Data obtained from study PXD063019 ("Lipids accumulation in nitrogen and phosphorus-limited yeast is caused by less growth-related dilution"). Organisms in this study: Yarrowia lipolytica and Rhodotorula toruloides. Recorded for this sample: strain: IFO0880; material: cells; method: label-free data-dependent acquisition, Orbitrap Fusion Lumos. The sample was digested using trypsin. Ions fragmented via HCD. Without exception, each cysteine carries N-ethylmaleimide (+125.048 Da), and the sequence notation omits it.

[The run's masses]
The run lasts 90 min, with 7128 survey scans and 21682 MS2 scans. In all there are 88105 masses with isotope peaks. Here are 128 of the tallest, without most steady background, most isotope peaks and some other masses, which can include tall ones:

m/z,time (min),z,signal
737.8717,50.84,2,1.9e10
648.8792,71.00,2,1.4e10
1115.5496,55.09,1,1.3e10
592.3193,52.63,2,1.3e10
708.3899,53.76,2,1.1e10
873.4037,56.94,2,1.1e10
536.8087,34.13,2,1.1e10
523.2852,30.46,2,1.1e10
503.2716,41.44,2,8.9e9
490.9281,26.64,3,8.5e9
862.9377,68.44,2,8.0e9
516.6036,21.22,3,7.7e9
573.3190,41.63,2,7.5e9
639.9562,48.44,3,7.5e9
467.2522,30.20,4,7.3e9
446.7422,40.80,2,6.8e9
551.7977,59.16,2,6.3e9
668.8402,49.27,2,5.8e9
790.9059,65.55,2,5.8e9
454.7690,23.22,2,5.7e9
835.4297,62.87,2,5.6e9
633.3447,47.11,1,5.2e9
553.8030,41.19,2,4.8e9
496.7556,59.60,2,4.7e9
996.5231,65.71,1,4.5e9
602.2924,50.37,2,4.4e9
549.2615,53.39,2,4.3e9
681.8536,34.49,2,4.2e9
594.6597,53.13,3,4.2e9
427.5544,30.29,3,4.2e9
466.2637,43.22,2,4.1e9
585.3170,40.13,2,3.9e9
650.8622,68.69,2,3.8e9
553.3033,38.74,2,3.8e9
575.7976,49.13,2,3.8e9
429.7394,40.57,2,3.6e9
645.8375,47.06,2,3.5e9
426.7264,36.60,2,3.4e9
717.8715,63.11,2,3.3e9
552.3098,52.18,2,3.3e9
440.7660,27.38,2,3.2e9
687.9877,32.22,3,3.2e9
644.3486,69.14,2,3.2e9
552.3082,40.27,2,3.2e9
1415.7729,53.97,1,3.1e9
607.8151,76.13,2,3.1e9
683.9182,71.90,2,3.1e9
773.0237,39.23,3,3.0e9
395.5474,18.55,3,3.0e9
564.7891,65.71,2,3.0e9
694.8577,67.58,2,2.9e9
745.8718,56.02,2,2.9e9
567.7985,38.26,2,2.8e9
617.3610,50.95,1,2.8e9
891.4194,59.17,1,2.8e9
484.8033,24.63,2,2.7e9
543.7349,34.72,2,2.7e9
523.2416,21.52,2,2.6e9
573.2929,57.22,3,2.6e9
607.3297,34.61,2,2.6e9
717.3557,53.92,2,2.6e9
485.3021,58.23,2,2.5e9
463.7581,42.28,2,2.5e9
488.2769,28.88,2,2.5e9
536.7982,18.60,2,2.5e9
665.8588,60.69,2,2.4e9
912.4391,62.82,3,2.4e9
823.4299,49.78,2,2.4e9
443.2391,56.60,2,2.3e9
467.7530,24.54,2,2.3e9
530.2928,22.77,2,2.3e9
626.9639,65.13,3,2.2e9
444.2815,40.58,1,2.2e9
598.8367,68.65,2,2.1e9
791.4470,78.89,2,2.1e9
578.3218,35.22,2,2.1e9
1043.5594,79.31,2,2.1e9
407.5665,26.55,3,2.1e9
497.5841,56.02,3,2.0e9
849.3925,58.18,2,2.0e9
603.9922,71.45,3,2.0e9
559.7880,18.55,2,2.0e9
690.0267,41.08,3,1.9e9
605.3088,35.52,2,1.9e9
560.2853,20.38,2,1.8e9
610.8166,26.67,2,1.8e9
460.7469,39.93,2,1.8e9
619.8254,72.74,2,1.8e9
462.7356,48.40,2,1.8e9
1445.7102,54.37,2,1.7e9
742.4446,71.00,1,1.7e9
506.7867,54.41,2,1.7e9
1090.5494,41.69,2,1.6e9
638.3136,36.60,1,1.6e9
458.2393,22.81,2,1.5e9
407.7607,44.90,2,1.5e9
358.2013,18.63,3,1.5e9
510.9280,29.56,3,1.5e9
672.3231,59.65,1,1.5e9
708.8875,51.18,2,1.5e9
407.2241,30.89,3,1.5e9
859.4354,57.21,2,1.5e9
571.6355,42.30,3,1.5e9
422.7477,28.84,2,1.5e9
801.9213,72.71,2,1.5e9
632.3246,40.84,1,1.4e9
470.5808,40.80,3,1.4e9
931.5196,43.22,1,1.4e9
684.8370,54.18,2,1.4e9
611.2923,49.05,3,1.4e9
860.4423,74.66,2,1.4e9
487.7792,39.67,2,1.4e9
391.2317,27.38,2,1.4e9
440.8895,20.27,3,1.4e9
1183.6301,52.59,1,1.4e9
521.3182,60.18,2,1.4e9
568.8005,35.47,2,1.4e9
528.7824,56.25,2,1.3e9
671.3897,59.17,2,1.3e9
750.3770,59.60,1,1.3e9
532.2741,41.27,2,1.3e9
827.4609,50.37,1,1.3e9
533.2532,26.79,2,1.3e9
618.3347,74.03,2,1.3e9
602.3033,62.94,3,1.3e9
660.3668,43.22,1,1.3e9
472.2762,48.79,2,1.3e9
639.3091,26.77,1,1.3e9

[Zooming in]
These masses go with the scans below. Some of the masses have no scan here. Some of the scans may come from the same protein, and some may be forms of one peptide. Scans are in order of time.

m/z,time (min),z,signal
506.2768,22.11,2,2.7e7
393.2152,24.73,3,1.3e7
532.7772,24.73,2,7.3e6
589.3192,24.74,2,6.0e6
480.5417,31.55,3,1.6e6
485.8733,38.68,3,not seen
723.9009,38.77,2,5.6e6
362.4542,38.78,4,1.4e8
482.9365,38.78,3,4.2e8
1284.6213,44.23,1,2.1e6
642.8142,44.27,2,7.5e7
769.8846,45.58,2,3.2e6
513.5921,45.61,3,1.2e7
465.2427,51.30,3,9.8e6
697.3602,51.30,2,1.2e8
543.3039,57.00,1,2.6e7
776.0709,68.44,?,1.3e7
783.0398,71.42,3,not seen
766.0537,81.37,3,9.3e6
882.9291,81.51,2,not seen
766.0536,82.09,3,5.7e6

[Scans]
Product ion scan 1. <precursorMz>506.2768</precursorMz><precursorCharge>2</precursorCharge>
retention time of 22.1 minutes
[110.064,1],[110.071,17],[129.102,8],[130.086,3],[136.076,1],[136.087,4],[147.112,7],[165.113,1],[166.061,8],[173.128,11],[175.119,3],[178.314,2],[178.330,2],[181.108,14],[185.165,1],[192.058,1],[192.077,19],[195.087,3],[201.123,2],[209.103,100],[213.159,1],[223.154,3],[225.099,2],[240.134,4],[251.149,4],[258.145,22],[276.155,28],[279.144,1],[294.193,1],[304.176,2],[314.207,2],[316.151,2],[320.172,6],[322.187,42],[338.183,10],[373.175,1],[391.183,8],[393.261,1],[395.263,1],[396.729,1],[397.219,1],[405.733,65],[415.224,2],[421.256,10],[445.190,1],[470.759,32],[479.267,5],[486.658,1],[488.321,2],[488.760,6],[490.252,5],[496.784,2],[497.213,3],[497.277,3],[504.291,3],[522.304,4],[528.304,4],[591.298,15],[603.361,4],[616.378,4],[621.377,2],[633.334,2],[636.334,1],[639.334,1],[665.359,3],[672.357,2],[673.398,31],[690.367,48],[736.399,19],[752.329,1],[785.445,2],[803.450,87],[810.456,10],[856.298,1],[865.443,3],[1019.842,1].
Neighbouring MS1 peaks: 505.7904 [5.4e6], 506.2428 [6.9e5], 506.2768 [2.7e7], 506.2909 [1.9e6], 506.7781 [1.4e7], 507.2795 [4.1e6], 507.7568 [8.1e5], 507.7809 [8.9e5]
Assignment: AHIVTVDEK
Est. probability: 99%
Next best: -
Fragment matches:
mz,ion
147.11,y1+
276.16,y2+
391.18,y3+
490.25,y4+
591.30,y5+
690.37,y6+
803.45,y7+
470.76,y8++
209.10,b2+
322.19,b3+
421.26,b4+
522.30,b5+
621.38,b6+
736.40,b7+
865.44,b8+
129.10,y1-H2O+
130.09,y1-NH3+
258.15,y2-H2O+
373.18,y3-H2O+
672.36,y6-H2O+
785.45,y7-H2O+
304.18,b3-H2O+
504.29,b5-H2O+
603.36,b6-H2O+
181.11,a2+
294.19,a3+
393.26,a4+
497.28,prec-H2O++
173.13,int VT-CO
185.17,int IV-CO
201.12,int VT
213.16,int IV
223.15,int HI-CO
251.15,int HI
314.21,int IVT
316.15,int TVD
445.19,int TVDE
110.07,imm(H)

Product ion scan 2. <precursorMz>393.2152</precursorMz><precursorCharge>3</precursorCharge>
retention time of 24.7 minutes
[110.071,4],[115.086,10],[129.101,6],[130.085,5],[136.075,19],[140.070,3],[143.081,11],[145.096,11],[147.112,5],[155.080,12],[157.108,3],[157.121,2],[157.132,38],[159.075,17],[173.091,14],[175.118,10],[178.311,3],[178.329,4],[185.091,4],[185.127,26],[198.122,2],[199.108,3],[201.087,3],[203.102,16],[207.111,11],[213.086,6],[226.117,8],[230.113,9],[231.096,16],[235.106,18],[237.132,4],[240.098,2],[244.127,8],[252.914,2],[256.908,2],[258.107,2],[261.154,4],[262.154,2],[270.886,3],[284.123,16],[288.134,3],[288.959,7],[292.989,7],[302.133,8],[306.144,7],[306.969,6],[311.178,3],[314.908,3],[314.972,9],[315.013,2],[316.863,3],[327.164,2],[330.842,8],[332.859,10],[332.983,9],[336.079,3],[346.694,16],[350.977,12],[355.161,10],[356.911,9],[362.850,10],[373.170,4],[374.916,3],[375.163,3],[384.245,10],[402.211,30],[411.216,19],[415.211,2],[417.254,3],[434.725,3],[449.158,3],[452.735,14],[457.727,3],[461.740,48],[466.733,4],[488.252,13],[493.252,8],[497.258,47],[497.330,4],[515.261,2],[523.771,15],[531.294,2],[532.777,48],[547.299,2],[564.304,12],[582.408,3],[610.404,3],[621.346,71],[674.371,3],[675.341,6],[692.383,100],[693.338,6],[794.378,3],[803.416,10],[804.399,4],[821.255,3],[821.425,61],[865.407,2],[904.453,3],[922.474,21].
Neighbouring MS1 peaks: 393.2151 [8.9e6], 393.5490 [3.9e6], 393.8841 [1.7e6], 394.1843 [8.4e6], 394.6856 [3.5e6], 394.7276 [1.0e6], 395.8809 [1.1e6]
Assignment: IAATEAGFRGGK
Est. probability: 99%
Next best: -
Fragment matches:
mz,ion
147.11,y1+
261.15,y3+
417.25,y4+
621.35,y6+
311.18,y6++
692.38,y7+
346.69,y7++
821.43,y8+
411.22,y8++
922.47,y9+
461.74,y9++
497.26,y10++
532.78,y11++
185.13,b2+
129.10,y1-H2O+
130.09,y1-NH3+
244.13,y3-NH3+
547.30,y5-NH3+
803.42,y8-H2O+
804.40,y8-NH3+
402.21,y8-H2O++
904.45,y9-H2O+
452.74,y9-H2O++
488.25,y10-H2O++
523.77,y11-H2O++
157.13,a2+
115.09,int AA-CO
143.08,int AA
145.10,int AT-CO
155.08,int AT-H2O
173.09,int AT
201.09,int EA
203.10,int TE-CO
213.09,int TE-H2O
231.10,int TE
240.10,int EAG-H2O
258.11,int EAG
284.12,int ATE-H2O
302.13,int ATE
373.17,int AATE

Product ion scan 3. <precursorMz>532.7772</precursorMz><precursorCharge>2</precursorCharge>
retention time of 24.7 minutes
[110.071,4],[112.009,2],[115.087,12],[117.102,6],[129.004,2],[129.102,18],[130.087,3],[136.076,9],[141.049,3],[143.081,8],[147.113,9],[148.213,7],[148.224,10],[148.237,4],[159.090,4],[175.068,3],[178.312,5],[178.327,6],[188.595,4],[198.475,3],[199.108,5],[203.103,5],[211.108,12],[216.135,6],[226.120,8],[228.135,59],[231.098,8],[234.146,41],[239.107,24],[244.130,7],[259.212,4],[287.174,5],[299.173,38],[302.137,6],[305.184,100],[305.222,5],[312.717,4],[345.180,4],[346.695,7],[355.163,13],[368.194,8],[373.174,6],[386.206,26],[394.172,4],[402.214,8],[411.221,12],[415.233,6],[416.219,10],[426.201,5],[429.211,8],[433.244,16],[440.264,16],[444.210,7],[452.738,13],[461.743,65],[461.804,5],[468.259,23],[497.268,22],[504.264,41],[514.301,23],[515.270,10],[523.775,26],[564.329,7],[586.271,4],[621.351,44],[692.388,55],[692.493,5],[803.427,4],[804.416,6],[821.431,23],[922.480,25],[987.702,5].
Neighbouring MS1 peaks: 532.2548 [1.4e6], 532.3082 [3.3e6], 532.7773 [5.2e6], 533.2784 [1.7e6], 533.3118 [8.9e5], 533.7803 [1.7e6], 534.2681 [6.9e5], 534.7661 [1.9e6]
Relative to scan 2, the neutral mass is about 113.08 Da lighter. The two peak together, so the shorter may have broken off the longer in the ion source. The peaks in common include that scan's y1+, y6+, y7+, y7++, y8+, y8++, y9+ and y9++.
Assignment: AATEAGFRGGK
Est. probability: 99%
Next best: -
Fragment matches:
mz,ion
147.11,y1+
564.33,y5+
621.35,y6+
692.39,y7+
346.70,y7++
821.43,y8+
411.22,y8++
922.48,y9+
461.74,y9++
143.08,b2+
244.13,b3+
373.17,b4+
444.21,b5+
129.10,y1-H2O+
130.09,y1-NH3+
803.43,y8-H2O+
402.21,y8-H2O++
452.74,y9-H2O++
226.12,b3-H2O+
355.16,b4-H2O+
426.20,b5-H2O+
115.09,a2+
216.14,a3+
345.18,a4+
416.22,a5+
523.78,prec-H2O++
302.14,int ATE

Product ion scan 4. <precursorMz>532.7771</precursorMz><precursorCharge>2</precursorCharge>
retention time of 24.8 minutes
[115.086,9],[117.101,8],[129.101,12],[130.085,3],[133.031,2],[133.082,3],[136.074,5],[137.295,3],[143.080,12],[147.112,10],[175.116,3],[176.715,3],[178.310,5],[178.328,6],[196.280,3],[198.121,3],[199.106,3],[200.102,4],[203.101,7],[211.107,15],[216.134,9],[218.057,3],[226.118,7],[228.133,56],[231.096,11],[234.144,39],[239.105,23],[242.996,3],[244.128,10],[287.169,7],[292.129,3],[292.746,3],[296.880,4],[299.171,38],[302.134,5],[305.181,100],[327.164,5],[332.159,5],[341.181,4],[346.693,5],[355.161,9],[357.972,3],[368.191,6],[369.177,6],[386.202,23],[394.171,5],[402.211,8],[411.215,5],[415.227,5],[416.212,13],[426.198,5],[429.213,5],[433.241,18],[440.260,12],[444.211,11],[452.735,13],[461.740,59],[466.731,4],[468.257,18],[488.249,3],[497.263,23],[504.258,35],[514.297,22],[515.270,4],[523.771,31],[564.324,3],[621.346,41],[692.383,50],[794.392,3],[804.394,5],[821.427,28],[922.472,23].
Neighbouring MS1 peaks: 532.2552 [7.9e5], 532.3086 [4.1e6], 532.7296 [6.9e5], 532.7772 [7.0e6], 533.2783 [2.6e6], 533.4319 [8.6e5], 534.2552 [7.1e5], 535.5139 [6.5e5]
The same precursor as scan 3 and at about the same time. Recurring here: that scan's y5+, y6+, y7+, y7++, y8+, y8++, y9+ and y9++.
Assignment: AATEAGFRGGK
Est. probability: 99%
Next best: -
Fragment matches:
mz,ion
147.11,y1+
564.32,y5+
621.35,y6+
692.38,y7+
346.69,y7++
821.43,y8+
411.22,y8++
922.47,y9+
461.74,y9++
497.26,y10++
143.08,b2+
244.13,b3+
444.21,b5+
804.39,b8+
129.10,y1-H2O+
130.09,y1-NH3+
402.21,y8-H2O++
452.74,y9-H2O++
488.25,y10-H2O++
226.12,b3-H2O+
355.16,b4-H2O+
426.20,b5-H2O+
115.09,a2+
216.13,a3+
416.21,a5+
523.77,prec-H2O++
302.13,int ATE

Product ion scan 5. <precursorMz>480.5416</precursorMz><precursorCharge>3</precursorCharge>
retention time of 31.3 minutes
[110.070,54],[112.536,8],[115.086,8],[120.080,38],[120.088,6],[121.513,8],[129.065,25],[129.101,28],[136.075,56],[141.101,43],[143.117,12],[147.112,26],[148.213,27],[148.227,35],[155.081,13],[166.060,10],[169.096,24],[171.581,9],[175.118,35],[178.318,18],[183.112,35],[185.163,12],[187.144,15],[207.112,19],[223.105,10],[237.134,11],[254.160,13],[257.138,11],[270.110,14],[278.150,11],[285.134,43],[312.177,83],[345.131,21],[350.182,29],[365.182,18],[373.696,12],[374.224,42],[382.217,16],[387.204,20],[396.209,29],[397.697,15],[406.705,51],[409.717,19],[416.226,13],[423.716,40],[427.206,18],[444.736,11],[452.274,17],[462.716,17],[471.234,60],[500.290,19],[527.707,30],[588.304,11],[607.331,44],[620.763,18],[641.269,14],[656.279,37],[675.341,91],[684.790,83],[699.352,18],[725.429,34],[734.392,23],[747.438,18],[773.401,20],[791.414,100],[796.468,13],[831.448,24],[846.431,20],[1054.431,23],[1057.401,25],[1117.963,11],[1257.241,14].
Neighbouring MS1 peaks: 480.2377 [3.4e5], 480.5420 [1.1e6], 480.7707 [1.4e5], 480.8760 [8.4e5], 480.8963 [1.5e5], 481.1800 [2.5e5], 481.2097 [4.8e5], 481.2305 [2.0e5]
Assignment: AGASVHCFDDHR
Est. probability: 99%
Next best: -
Fragment matches:
mz,ion
175.12,y1+
312.18,y2+
427.21,y3+
1054.43,y7+
527.71,y7++
620.76,y9++
656.28,y10++
684.79,y11++
129.07,b2+
110.07,imm(H)
120.08,imm(F)

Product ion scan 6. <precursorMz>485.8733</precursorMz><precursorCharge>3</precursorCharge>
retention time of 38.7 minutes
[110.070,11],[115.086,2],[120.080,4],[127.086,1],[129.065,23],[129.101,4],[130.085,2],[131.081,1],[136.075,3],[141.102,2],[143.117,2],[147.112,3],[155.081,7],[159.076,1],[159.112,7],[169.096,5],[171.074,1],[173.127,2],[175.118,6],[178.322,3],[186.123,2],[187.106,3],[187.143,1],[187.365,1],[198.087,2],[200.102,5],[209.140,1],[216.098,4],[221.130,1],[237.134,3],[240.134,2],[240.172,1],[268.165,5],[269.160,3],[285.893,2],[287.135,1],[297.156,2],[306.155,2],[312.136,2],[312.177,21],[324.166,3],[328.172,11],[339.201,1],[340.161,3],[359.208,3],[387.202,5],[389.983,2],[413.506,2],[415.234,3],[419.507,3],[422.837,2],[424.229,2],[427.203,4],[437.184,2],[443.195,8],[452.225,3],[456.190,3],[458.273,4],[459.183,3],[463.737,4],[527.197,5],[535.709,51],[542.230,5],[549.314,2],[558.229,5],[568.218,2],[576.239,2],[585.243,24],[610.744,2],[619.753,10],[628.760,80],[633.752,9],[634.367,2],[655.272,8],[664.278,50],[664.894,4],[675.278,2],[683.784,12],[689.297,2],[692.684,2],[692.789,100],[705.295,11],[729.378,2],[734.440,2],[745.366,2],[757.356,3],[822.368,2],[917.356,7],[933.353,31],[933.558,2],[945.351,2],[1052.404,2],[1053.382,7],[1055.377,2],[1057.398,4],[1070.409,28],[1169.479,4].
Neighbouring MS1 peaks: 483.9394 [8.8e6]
Relative to scan 5, this peptide measures about 16.00 Da heavier. Recurring here: that scan's b2+, y1+, y2+ and y3+. Shifted by that mass, divided by the ion's charge: that scan's y7+ to 1070.41, y7++ to 535.71, y9++ to 628.76, y10++ to 664.28, y11++ to 692.79.
Assignment: AGASVH(ox)CFDDHR
Est. probability: 75%
Next best: AGASVHCFDDH(ox)R [10%]; another sequence or form [15%]
The fragments leave the site open.
Fragment matches (top candidate):
mz,ion
175.12,y1+
312.18,y2+
427.20,y3+
542.23,y4+
689.30,y5+
917.36,y6+
459.18,y6++
1070.41,y7+
535.71,y7++
1169.48,y8+
585.24,y8++
628.76,y9++
419.51,y9+++
664.28,y10++
692.79,y11++
129.07,b2+
200.10,b3+
287.14,b4+
1052.40,y7-H2O+
1053.38,y7-NH3+
527.20,y7-NH3++
576.24,y8-H2O++
619.75,y9-H2O++
655.27,y10-H2O++
683.78,y11-H2O++
131.08,int AS-CO
159.08,int AS
159.11,int SV-CO
169.10,int SV-H2O
187.11,int SV
198.09,int GAS-H2O
216.10,int GAS
340.16,int SVH(ox)
568.22,int SVH(ox)C
110.07,imm(H)
120.08,imm(F)

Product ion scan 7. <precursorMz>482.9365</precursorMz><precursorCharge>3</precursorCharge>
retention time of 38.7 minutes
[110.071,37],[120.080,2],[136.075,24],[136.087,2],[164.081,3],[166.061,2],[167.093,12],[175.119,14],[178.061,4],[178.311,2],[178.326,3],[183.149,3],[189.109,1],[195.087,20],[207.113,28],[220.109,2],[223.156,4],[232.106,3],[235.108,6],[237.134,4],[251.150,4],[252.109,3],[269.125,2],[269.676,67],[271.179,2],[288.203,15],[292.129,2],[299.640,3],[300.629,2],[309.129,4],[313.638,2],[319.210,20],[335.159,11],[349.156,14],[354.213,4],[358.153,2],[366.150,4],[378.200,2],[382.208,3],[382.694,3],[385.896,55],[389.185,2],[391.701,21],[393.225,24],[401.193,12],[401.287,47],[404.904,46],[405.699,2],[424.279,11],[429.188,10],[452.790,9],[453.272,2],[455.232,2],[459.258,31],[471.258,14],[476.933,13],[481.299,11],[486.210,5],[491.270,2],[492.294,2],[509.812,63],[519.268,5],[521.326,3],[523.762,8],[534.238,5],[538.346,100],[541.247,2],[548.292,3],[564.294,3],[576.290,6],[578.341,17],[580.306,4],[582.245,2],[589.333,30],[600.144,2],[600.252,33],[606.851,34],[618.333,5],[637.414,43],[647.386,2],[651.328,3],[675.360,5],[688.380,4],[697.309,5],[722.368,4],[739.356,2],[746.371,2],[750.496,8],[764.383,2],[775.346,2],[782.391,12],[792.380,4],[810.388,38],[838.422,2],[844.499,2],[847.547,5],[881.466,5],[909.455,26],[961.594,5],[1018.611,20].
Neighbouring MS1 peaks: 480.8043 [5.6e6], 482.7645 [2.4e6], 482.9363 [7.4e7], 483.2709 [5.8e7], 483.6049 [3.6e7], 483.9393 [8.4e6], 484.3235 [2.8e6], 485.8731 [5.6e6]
Assignment: AYGHGGGPIVHIIR
Est. probability: 99%
Next best: -
Fragment matches:
mz,ion
175.12,y1+
288.20,y2+
401.29,y3+
538.35,y4+
269.68,y4++
637.41,y5+
319.21,y5++
750.50,y6+
847.55,y7+
424.28,y7++
452.79,y8++
961.59,y9+
481.30,y9++
1018.61,y10+
509.81,y10++
578.34,y11++
385.90,y11+++
606.85,y12++
404.90,y12+++
688.38,y13++
459.26,y13+++
235.11,b2+
292.13,b3+
429.19,b4+
486.21,b5+
600.25,b7+
300.63,b7++
697.31,b8+
349.16,b8++
810.39,b9+
405.70,b9++
909.46,b10+
455.23,b10++
523.76,b11++
580.31,b12++
271.18,y2-NH3+
582.25,b7-H2O+
792.38,b9-H2O+
207.11,a2+
401.19,a4+
782.39,a9+
881.47,a10+
476.93,prec-H2O+++
167.09,int GH-CO
195.09,int GH
223.16,int HI-CO
237.13,int VH
251.15,int HI
252.11,int GHG
269.13,int GGGP
309.13,int GHGG
358.15,int YGH
110.07,imm(H)
136.08,imm(Y)

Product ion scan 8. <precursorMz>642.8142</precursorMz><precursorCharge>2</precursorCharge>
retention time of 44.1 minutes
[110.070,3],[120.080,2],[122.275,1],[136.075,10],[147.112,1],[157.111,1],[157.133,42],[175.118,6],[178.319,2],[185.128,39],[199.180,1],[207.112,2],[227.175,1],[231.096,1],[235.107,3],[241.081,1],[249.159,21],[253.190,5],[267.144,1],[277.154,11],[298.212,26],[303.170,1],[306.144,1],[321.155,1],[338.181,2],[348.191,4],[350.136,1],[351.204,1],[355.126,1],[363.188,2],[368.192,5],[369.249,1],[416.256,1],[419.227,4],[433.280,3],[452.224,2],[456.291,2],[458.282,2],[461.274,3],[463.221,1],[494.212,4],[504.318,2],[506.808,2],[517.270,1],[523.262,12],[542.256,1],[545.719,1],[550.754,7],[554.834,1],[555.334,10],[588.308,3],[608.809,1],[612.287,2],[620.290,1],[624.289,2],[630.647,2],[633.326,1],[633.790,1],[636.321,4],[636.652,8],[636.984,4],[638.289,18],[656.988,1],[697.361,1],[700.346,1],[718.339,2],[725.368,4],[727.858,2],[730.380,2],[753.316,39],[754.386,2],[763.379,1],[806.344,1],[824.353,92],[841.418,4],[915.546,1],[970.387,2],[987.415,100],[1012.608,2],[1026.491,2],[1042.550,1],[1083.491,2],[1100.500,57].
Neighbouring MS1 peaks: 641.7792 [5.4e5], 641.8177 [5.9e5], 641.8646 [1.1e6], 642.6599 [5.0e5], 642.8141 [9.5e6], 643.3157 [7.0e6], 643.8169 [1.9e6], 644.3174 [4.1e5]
Assignment: AILYADDANYR
Est. probability: 99%
Next best: -
Fragment matches:
mz,ion
175.12,y1+
338.18,y2+
452.22,y3+
523.26,y4+
638.29,y5+
753.32,y6+
824.35,y7+
987.42,y8+
494.21,y8++
1100.50,y9+
550.75,y9++
185.13,b2+
298.21,b3+
461.27,b4+
321.16,y2-NH3+
806.34,y7-H2O+
970.39,y8-NH3+
157.13,a2+
433.28,a4+
199.18,int IL-CO
207.11,int YA-CO
227.18,int IL
235.11,int YA
249.16,int LY-CO
277.15,int LY
348.19,int LYA
350.14,int YAD
463.22,int LYAD
136.08,imm(Y)

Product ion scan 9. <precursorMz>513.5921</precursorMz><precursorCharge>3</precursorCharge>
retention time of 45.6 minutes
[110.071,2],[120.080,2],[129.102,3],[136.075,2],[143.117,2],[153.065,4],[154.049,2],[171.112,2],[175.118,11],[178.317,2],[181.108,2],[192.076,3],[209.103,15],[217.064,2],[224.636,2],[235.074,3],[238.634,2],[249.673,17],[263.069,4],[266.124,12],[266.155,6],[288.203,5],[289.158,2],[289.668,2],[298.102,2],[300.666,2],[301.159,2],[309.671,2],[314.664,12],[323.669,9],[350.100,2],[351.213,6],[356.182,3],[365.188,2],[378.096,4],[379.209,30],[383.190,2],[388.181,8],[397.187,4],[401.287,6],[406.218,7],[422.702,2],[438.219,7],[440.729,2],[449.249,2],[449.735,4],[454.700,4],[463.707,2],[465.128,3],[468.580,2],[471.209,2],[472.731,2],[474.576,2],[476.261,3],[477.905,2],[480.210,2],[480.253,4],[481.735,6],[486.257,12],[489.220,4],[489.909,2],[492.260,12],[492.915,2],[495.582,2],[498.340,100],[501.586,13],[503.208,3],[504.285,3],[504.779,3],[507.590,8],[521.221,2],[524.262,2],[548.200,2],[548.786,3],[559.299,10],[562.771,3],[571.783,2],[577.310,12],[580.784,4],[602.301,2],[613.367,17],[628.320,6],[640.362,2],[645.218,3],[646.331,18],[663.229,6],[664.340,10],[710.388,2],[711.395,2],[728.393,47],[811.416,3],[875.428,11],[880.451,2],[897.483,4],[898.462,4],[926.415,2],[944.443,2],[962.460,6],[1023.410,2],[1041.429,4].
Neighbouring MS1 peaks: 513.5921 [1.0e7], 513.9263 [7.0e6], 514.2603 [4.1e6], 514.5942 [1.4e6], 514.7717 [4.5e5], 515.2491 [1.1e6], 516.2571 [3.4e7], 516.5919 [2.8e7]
Assignment: AHGLPTSM(ox)DDPLIR
Est. probability: 99%
Next best: -
Fragment matches:
mz,ion
175.12,y1+
288.20,y2+
401.29,y3+
498.34,y4+
249.67,y4++
613.37,y5+
728.39,y6+
875.43,y7+
438.22,y7++
962.46,y8+
481.74,y8++
580.78,y10++
209.10,b2+
266.12,b3+
379.21,b4+
476.26,b5+
238.63,b5++
577.31,b6+
289.16,b6++
664.34,b7+
463.71,b9++
1041.43,b10+
521.22,b10++
710.39,y6-H2O+
356.18,y6-NH3++
406.22,y7-CH4SO++
898.46,y8-CH4SO+
944.44,y8-H2O+
449.74,y8-CH4SO++
472.73,y8-H2O++
548.79,y10-CH4SO++
571.78,y10-H2O++
628.32,y11-H2O++
559.30,b6-H2O+
646.33,b7-H2O+
323.67,b7-H2O++
397.19,b8-H2O++
454.70,b9-H2O++
1023.41,b10-H2O+
181.11,a2+
351.21,a4+
492.26,prec-CH4SO+++
507.59,prec-H2O+++
143.12,int GL-CO
171.11,int GL
217.06,int SM(ox)-H2O
235.07,int SM(ox)
263.07,int M(ox)D
350.10,int SM(ox)D
378.10,int M(ox)DD
465.13,int SM(ox)DD
548.20,int PTSM(ox)D
663.23,int PTSM(ox)DD
110.07,imm(H)

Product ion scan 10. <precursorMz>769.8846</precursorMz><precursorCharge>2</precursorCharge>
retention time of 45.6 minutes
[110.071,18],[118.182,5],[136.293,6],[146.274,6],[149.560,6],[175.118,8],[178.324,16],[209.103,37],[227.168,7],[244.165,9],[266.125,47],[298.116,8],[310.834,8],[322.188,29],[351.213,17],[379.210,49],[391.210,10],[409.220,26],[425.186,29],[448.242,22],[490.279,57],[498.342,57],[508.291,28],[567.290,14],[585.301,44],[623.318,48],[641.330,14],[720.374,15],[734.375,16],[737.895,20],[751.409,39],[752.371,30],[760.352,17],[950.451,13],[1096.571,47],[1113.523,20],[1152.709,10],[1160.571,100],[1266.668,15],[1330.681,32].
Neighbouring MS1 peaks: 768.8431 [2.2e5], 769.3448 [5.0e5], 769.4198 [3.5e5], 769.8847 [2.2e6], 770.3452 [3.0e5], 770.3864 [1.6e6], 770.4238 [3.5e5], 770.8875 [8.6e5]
The same neutral mass as scan 9, in a different charge state and at about the same time. The peaks in common include that scan's b2+, b3+, b4+, y1+ and y4+.
Assignment: AHGLPTSM(ox)DDPLIR
Est. probability: 90%
Next best: -
Fragment matches:
mz,ion
175.12,y1+
498.34,y4+
1160.57,y10+
1330.68,y12+
734.38,y13++
209.10,b2+
266.13,b3+
379.21,b4+
1096.57,y10-CH4SO+
1266.67,y12-CH4SO+
351.21,a4+
110.07,imm(H)

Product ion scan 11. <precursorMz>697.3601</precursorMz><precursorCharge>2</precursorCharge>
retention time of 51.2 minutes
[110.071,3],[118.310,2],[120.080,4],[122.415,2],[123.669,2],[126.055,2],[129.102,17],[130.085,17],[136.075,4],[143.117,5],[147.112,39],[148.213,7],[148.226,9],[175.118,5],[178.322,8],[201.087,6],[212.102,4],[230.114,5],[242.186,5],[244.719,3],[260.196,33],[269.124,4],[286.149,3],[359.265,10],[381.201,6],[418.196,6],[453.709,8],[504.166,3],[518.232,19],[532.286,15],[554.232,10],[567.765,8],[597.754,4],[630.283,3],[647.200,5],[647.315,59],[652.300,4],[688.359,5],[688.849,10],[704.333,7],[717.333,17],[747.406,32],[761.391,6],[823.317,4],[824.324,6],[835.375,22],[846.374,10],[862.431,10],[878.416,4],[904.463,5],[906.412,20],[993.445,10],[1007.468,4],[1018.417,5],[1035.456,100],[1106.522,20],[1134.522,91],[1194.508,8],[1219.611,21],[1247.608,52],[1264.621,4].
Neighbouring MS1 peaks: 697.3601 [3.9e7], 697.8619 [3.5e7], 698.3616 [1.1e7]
Assignment: REFVN(deam)GMAEVIK
Est. probability: 99%
Next best: -
Fragment matches:
mz,ion
147.11,y1+
260.20,y2+
359.27,y3+
747.41,y7+
862.43,y8+
286.15,b2+
532.29,b4+
647.32,b5+
704.33,b6+
835.38,b7+
418.20,b7++
906.41,b8+
453.71,b8++
1035.46,b9+
518.23,b9++
1134.52,b10+
567.77,b10++
1247.61,b11+
129.10,y1-H2O+
130.09,y1-NH3+
242.19,y2-H2O+
1219.61,y11-H2O+
269.12,b2-NH3+
630.28,b5-NH3+
878.42,a8+
1106.52,a10+
688.36,prec-H2O++
688.85,prec-NH3++
201.09,int AE
120.08,imm(F)

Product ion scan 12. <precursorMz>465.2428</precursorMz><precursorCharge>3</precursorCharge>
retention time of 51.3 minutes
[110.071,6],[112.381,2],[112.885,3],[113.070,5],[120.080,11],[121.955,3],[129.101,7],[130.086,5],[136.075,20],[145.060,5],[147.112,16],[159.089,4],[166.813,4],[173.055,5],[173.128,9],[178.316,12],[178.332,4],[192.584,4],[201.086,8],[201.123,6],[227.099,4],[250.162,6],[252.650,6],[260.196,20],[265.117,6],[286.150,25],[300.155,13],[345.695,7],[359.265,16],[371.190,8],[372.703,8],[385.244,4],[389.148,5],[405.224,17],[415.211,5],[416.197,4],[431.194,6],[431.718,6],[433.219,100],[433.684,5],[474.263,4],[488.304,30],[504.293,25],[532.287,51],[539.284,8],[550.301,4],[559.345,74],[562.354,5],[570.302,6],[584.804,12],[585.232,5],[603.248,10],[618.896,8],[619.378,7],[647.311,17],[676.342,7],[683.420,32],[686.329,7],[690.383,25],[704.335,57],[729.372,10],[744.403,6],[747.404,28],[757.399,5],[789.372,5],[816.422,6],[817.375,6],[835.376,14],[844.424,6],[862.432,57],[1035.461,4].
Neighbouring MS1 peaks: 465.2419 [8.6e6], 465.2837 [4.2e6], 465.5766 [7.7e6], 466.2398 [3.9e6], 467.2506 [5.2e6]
Same neutral mass as scan 11, at another charge and at about the same time. The peaks in common include that scan's b6+, b7+, b9+, y1+, y2+, y3+, y7+ and y8+.
Assignment: REFVN(deam)GMAEVIK
Est. probability: 99%
Next best: -
Fragment matches:
mz,ion
147.11,y1+
260.20,y2+
359.27,y3+
488.30,y4+
559.35,y5+
690.38,y6+
345.70,y6++
747.40,y7+
862.43,y8+
431.72,y8++
286.15,b2+
433.22,b3+
532.29,b4+
647.31,b5+
704.34,b6+
835.38,b7+
1035.46,b9+
129.10,y1-H2O+
130.09,y1-NH3+
844.42,y8-H2O+
415.21,b3-H2O+
686.33,b6-H2O+
405.22,a3+
504.29,a4+
676.34,a6+
145.06,int N(deam)G-CO
173.06,int N(deam)G
201.09,int AE
300.16,int AEV
389.15,int GMAE
431.19,int MAEV
120.08,imm(F)

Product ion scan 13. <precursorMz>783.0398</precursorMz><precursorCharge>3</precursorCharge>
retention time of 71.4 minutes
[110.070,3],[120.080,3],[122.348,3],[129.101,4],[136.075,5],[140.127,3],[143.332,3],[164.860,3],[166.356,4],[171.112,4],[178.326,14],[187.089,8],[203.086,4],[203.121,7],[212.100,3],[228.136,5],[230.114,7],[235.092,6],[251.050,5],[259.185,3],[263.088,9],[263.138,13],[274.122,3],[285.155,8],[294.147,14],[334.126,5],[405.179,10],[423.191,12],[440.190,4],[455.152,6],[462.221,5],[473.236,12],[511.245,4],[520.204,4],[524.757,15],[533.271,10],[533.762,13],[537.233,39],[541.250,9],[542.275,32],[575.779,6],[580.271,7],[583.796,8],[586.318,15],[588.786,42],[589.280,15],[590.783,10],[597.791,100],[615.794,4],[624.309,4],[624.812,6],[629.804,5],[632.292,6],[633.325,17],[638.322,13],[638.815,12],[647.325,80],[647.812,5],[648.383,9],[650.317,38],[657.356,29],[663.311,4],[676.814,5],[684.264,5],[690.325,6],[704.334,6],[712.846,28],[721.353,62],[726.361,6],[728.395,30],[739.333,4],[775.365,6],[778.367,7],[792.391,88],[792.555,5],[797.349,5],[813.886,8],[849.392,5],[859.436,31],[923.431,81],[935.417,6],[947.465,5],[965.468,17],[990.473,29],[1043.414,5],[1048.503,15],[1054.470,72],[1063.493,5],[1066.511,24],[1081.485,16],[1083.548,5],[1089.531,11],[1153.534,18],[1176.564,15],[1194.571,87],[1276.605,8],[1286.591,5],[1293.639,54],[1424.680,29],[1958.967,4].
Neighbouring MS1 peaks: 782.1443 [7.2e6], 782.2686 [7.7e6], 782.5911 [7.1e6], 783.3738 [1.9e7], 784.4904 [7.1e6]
Assignment: LGNLLHSDDTQVMMAALNEM(ox)K
Est. probability: 99%
Next best: -
Fragment matches:
mz,ion
294.15,y2+
423.19,y3+
212.10,y3++
537.23,y4+
650.32,y5+
721.35,y6+
792.39,y7+
923.43,y8+
462.22,y8++
1054.47,y9+
1153.53,y10+
171.11,b2+
285.16,b3+
648.38,b6+
965.47,b9+
1066.51,b10+
533.76,b10++
1194.57,b11+
597.79,b11++
1293.64,b12+
647.33,b12++
1424.68,b13+
712.85,b13++
778.37,b14++
813.89,b15++
129.10,y1-H2O+
405.18,y3-H2O+
473.24,y4-CH4SO+
520.20,y4-NH3+
586.32,y5-CH4SO+
657.36,y6-CH4SO+
704.33,y6-NH3+
728.40,y7-CH4SO+
775.37,y7-NH3+
859.44,y8-CH4SO+
990.47,y9-CH4SO+
632.29,y11-H2O++
947.47,b9-H2O+
1048.50,b10-H2O+
524.76,b10-H2O++
1176.56,b11-H2O+
588.79,b11-H2O++
589.28,b11-NH3++
1276.61,b12-NH3+
638.32,b12-H2O++
638.82,b12-NH3++
203.09,int MA
228.14,int NL
230.11,int TQ
235.09,int MM-CO
263.09,int MM
274.12,int MAA
334.13,int MMA
455.15,int HSDD
110.07,imm(H)

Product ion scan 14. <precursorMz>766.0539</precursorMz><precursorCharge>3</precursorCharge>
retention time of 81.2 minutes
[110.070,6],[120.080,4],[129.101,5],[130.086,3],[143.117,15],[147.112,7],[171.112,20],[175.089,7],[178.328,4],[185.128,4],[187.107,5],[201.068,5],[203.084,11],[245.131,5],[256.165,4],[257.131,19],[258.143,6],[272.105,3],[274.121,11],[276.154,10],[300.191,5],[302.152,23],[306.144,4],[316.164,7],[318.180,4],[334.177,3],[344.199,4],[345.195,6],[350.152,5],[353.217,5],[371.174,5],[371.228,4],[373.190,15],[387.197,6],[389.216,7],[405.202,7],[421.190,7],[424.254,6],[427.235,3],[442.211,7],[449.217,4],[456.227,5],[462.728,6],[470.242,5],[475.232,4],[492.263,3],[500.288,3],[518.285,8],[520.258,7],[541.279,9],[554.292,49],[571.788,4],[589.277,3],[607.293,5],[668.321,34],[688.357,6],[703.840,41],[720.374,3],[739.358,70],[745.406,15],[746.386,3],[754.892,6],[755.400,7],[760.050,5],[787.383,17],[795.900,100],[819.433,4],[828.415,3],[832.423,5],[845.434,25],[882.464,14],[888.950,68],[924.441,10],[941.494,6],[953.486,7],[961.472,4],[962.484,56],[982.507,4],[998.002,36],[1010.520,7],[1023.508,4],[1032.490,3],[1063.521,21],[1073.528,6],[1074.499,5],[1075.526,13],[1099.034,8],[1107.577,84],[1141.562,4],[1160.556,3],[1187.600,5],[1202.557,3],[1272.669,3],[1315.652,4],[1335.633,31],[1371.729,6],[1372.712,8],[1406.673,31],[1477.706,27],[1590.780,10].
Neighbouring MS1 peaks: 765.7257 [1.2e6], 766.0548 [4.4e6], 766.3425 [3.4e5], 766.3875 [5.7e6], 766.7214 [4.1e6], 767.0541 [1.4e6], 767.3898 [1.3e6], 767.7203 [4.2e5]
Assignment: VAMAFSVLAACPGAHGAVLEEK
Est. probability: 99%
Next best: -
Fragment matches:
mz,ion
147.11,y1+
276.15,y2+
405.20,y3+
518.29,y4+
745.41,y7+
882.46,y8+
1010.52,y10+
1107.58,y11+
554.29,y11++
1335.63,y12+
668.32,y12++
1406.67,y13+
703.84,y13++
1477.71,y14+
739.36,y14++
1590.78,y15+
795.90,y15++
845.43,y16++
888.95,y17++
962.48,y18++
998.00,y19++
1063.52,y20++
1099.03,y21++
171.11,b2+
302.15,b3+
373.19,b4+
520.26,b5+
607.29,b6+
819.43,b8+
1075.53,b21++
129.10,y1-H2O+
130.09,y1-NH3+
258.14,y2-H2O+
787.38,y15-NH3++
953.49,y18-H2O++
589.28,b6-H2O+
143.12,a2+
345.20,a4+
492.26,a5+
760.05,prec-H2O+++
175.09,int AM-CO
185.13,int LA
187.11,int SV
203.08,int AM
256.17,int LAA
274.12,int AMA
300.19,int SVL
306.14,int AFS
316.16,int FSV-H2O
334.18,int FSV
350.15,int MAF
371.23,int SVLA
421.19,int AMAF
110.07,imm(H)
120.08,imm(F)
Apparently also in the isolation window: RQEELATLMSLVHPDLEADK (3+), giving b7+ 828.42, y8+ 924.44, y9+ 1023.51, b12+ 1371.73

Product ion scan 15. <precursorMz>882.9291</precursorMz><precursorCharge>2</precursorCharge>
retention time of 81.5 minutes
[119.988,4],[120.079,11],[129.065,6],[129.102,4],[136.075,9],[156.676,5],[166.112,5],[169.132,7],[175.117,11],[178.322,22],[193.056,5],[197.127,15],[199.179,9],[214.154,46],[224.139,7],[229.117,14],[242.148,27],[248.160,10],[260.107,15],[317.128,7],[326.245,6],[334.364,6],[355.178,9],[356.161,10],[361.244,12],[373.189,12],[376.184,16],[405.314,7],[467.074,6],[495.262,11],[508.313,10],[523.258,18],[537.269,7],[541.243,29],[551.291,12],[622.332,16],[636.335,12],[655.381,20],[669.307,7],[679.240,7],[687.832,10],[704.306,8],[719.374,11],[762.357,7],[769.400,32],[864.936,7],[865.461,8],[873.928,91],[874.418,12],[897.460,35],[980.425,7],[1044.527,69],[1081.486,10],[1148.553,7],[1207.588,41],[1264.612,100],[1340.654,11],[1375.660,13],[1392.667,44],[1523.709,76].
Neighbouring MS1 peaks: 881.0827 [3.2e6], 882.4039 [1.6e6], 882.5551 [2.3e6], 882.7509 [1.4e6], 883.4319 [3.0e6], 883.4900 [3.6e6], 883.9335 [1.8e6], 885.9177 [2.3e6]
Assignment: QIMQGYFQFAQTFR
Est. probability: 99%
Next best: -
Fragment matches:
mz,ion
175.12,y1+
551.29,y4+
622.33,y5+
769.40,y6+
897.46,y7+
1044.53,y8+
1207.59,y9+
1264.61,y10+
1392.67,y11+
1523.71,y12+
762.36,y12++
242.15,b2+
373.19,b3+
687.83,y11-H2O++
224.14,b2-H2O+
355.18,b3-H2O+
356.16,b3-NH3+
541.24,b5-NH3+
704.31,b6-NH3+
214.15,a2+
873.93,prec-H2O++
874.42,prec-NH3++
260.11,int MQ
317.13,int MQG
120.08,imm(F)
136.08,imm(Y)

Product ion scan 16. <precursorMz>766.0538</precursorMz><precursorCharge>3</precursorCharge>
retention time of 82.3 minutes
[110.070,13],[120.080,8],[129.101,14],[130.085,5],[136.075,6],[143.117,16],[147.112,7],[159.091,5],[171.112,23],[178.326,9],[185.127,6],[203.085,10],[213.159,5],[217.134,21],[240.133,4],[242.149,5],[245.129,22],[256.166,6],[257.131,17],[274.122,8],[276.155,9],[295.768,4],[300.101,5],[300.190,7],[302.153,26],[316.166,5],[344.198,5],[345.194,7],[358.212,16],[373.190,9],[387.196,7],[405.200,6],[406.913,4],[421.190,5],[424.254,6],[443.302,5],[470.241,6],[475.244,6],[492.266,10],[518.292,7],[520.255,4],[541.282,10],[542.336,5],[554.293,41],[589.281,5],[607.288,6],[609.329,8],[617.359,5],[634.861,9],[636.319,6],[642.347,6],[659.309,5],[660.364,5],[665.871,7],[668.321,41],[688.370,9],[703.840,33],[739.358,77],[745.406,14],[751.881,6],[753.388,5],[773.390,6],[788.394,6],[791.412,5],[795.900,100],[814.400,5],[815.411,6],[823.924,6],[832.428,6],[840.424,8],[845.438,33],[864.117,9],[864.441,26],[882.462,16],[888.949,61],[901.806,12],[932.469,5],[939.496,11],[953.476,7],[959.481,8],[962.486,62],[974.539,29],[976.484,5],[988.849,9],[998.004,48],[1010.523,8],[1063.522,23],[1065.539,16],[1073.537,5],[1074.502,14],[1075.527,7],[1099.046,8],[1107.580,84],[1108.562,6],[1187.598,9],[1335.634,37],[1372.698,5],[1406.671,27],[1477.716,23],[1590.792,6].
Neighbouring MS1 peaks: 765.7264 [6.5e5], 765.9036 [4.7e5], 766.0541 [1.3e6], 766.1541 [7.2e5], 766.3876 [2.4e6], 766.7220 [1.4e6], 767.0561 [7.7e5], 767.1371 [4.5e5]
The same precursor as scan 14. Recurring here: that scan's y15+, y15++, y16++, y17++, y18++, y19++, y20++ and y21++.
Assignment: VAMAFSVLAACPGAHGAVLEEK
Est. probability: 99%
Next best: -
Fragment matches:
mz,ion
147.11,y1+
276.16,y2+
405.20,y3+
745.41,y7+
882.46,y8+
1010.52,y10+
1107.58,y11+
554.29,y11++
1335.63,y12+
668.32,y12++
1406.67,y13+
703.84,y13++
1477.72,y14+
739.36,y14++
1590.79,y15+
795.90,y15++
845.44,y16++
888.95,y17++
962.49,y18++
998.00,y19++
1063.52,y20++
1099.05,y21++
171.11,b2+
302.15,b3+
373.19,b4+
520.26,b5+
607.29,b6+
1075.53,b21++
129.10,y1-H2O+
130.09,y1-NH3+
659.31,y12-H2O++
953.48,y18-H2O++
589.28,b6-H2O+
143.12,a2+
345.19,a4+
492.27,a5+
185.13,int LA
203.09,int AM
213.16,int VL
256.17,int LAA
274.12,int AMA
300.10,int AC
300.19,int SVL
421.19,int AMAF
110.07,imm(H)
120.08,imm(F)

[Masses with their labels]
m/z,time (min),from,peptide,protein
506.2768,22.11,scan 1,AHIVTVDEK,Pentafunctional AROM polypeptide (A0A0K3CEP5)
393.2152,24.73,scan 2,IAATEAGFRGGK,Pentafunctional AROM polypeptide (A0A0K3CEP5)
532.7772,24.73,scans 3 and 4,AATEAGFRGGK,Pentafunctional AROM polypeptide (A0A0K3CEP5)
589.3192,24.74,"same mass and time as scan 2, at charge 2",IAATEAGFRGGK,Pentafunctional AROM polypeptide (A0A0K3CEP5)
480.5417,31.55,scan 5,AGASVHCFDDHR,Pentafunctional AROM polypeptide (A0A0K3CEP5)
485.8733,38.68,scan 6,AGASVH(ox)CFDDHR (site uncertain),Pentafunctional AROM polypeptide (A0A0K3CEP5)
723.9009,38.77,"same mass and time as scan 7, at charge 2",AYGHGGGPIVHIIR,Pentafunctional AROM polypeptide (A0A0K3CEP5)
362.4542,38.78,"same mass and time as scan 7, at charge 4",AYGHGGGPIVHIIR,Pentafunctional AROM polypeptide (A0A0K3CEP5)
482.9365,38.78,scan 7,AYGHGGGPIVHIIR,Pentafunctional AROM polypeptide (A0A0K3CEP5)
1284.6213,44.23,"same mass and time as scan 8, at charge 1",AILYADDANYR,Chaps family protein (A0A0K3CBT8)
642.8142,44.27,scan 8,AILYADDANYR,Chaps family protein (A0A0K3CBT8)
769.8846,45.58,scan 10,AHGLPTSM(ox)DDPLIR,Pentafunctional AROM polypeptide (A0A0K3CEP5)
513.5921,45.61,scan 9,AHGLPTSM(ox)DDPLIR,Pentafunctional AROM polypeptide (A0A0K3CEP5)
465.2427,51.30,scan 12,REFVN(deam)GMAEVIK,Pentafunctional AROM polypeptide (A0A0K3CEP5)
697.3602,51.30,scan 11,REFVN(deam)GMAEVIK,Pentafunctional AROM polypeptide (A0A0K3CEP5)
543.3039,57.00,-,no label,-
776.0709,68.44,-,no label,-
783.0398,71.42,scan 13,LGNLLHSDDTQVMMAALNEM(ox)K,Pentafunctional AROM polypeptide (A0A0K3CEP5)
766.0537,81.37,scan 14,VAMAFSVLAACPGAHGAVLEEK,Pentafunctional AROM polypeptide (A0A0K3CEP5)
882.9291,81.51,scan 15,QIMQGYFQFAQTFR,Chaps family protein (A0A0K3CBT8)
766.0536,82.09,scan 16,VAMAFSVLAACPGAHGAVLEEK,Pentafunctional AROM polypeptide (A0A0K3CEP5)

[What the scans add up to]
- Scans 1, 2, 3, 4, 5, 6, 7, 9, 10, 11, 12, 13, 14 and 16: 9 peptides of Pentafunctional AROM polypeptide (FGENESH: predicted gene_5.443, A0A0K3CEP5). These scans cover residues 189-200, 260-268, 331-344, 443-463, 562-573, 816-849 and 990-1003 of its 1635 residues.
- Scans 8 and 15: 2 peptides of Chaps family protein (FGENESH: predicted gene_3.645, A0A0K3CBT8). These scans cover residues 156-166 and 745-758 of its 764 residues.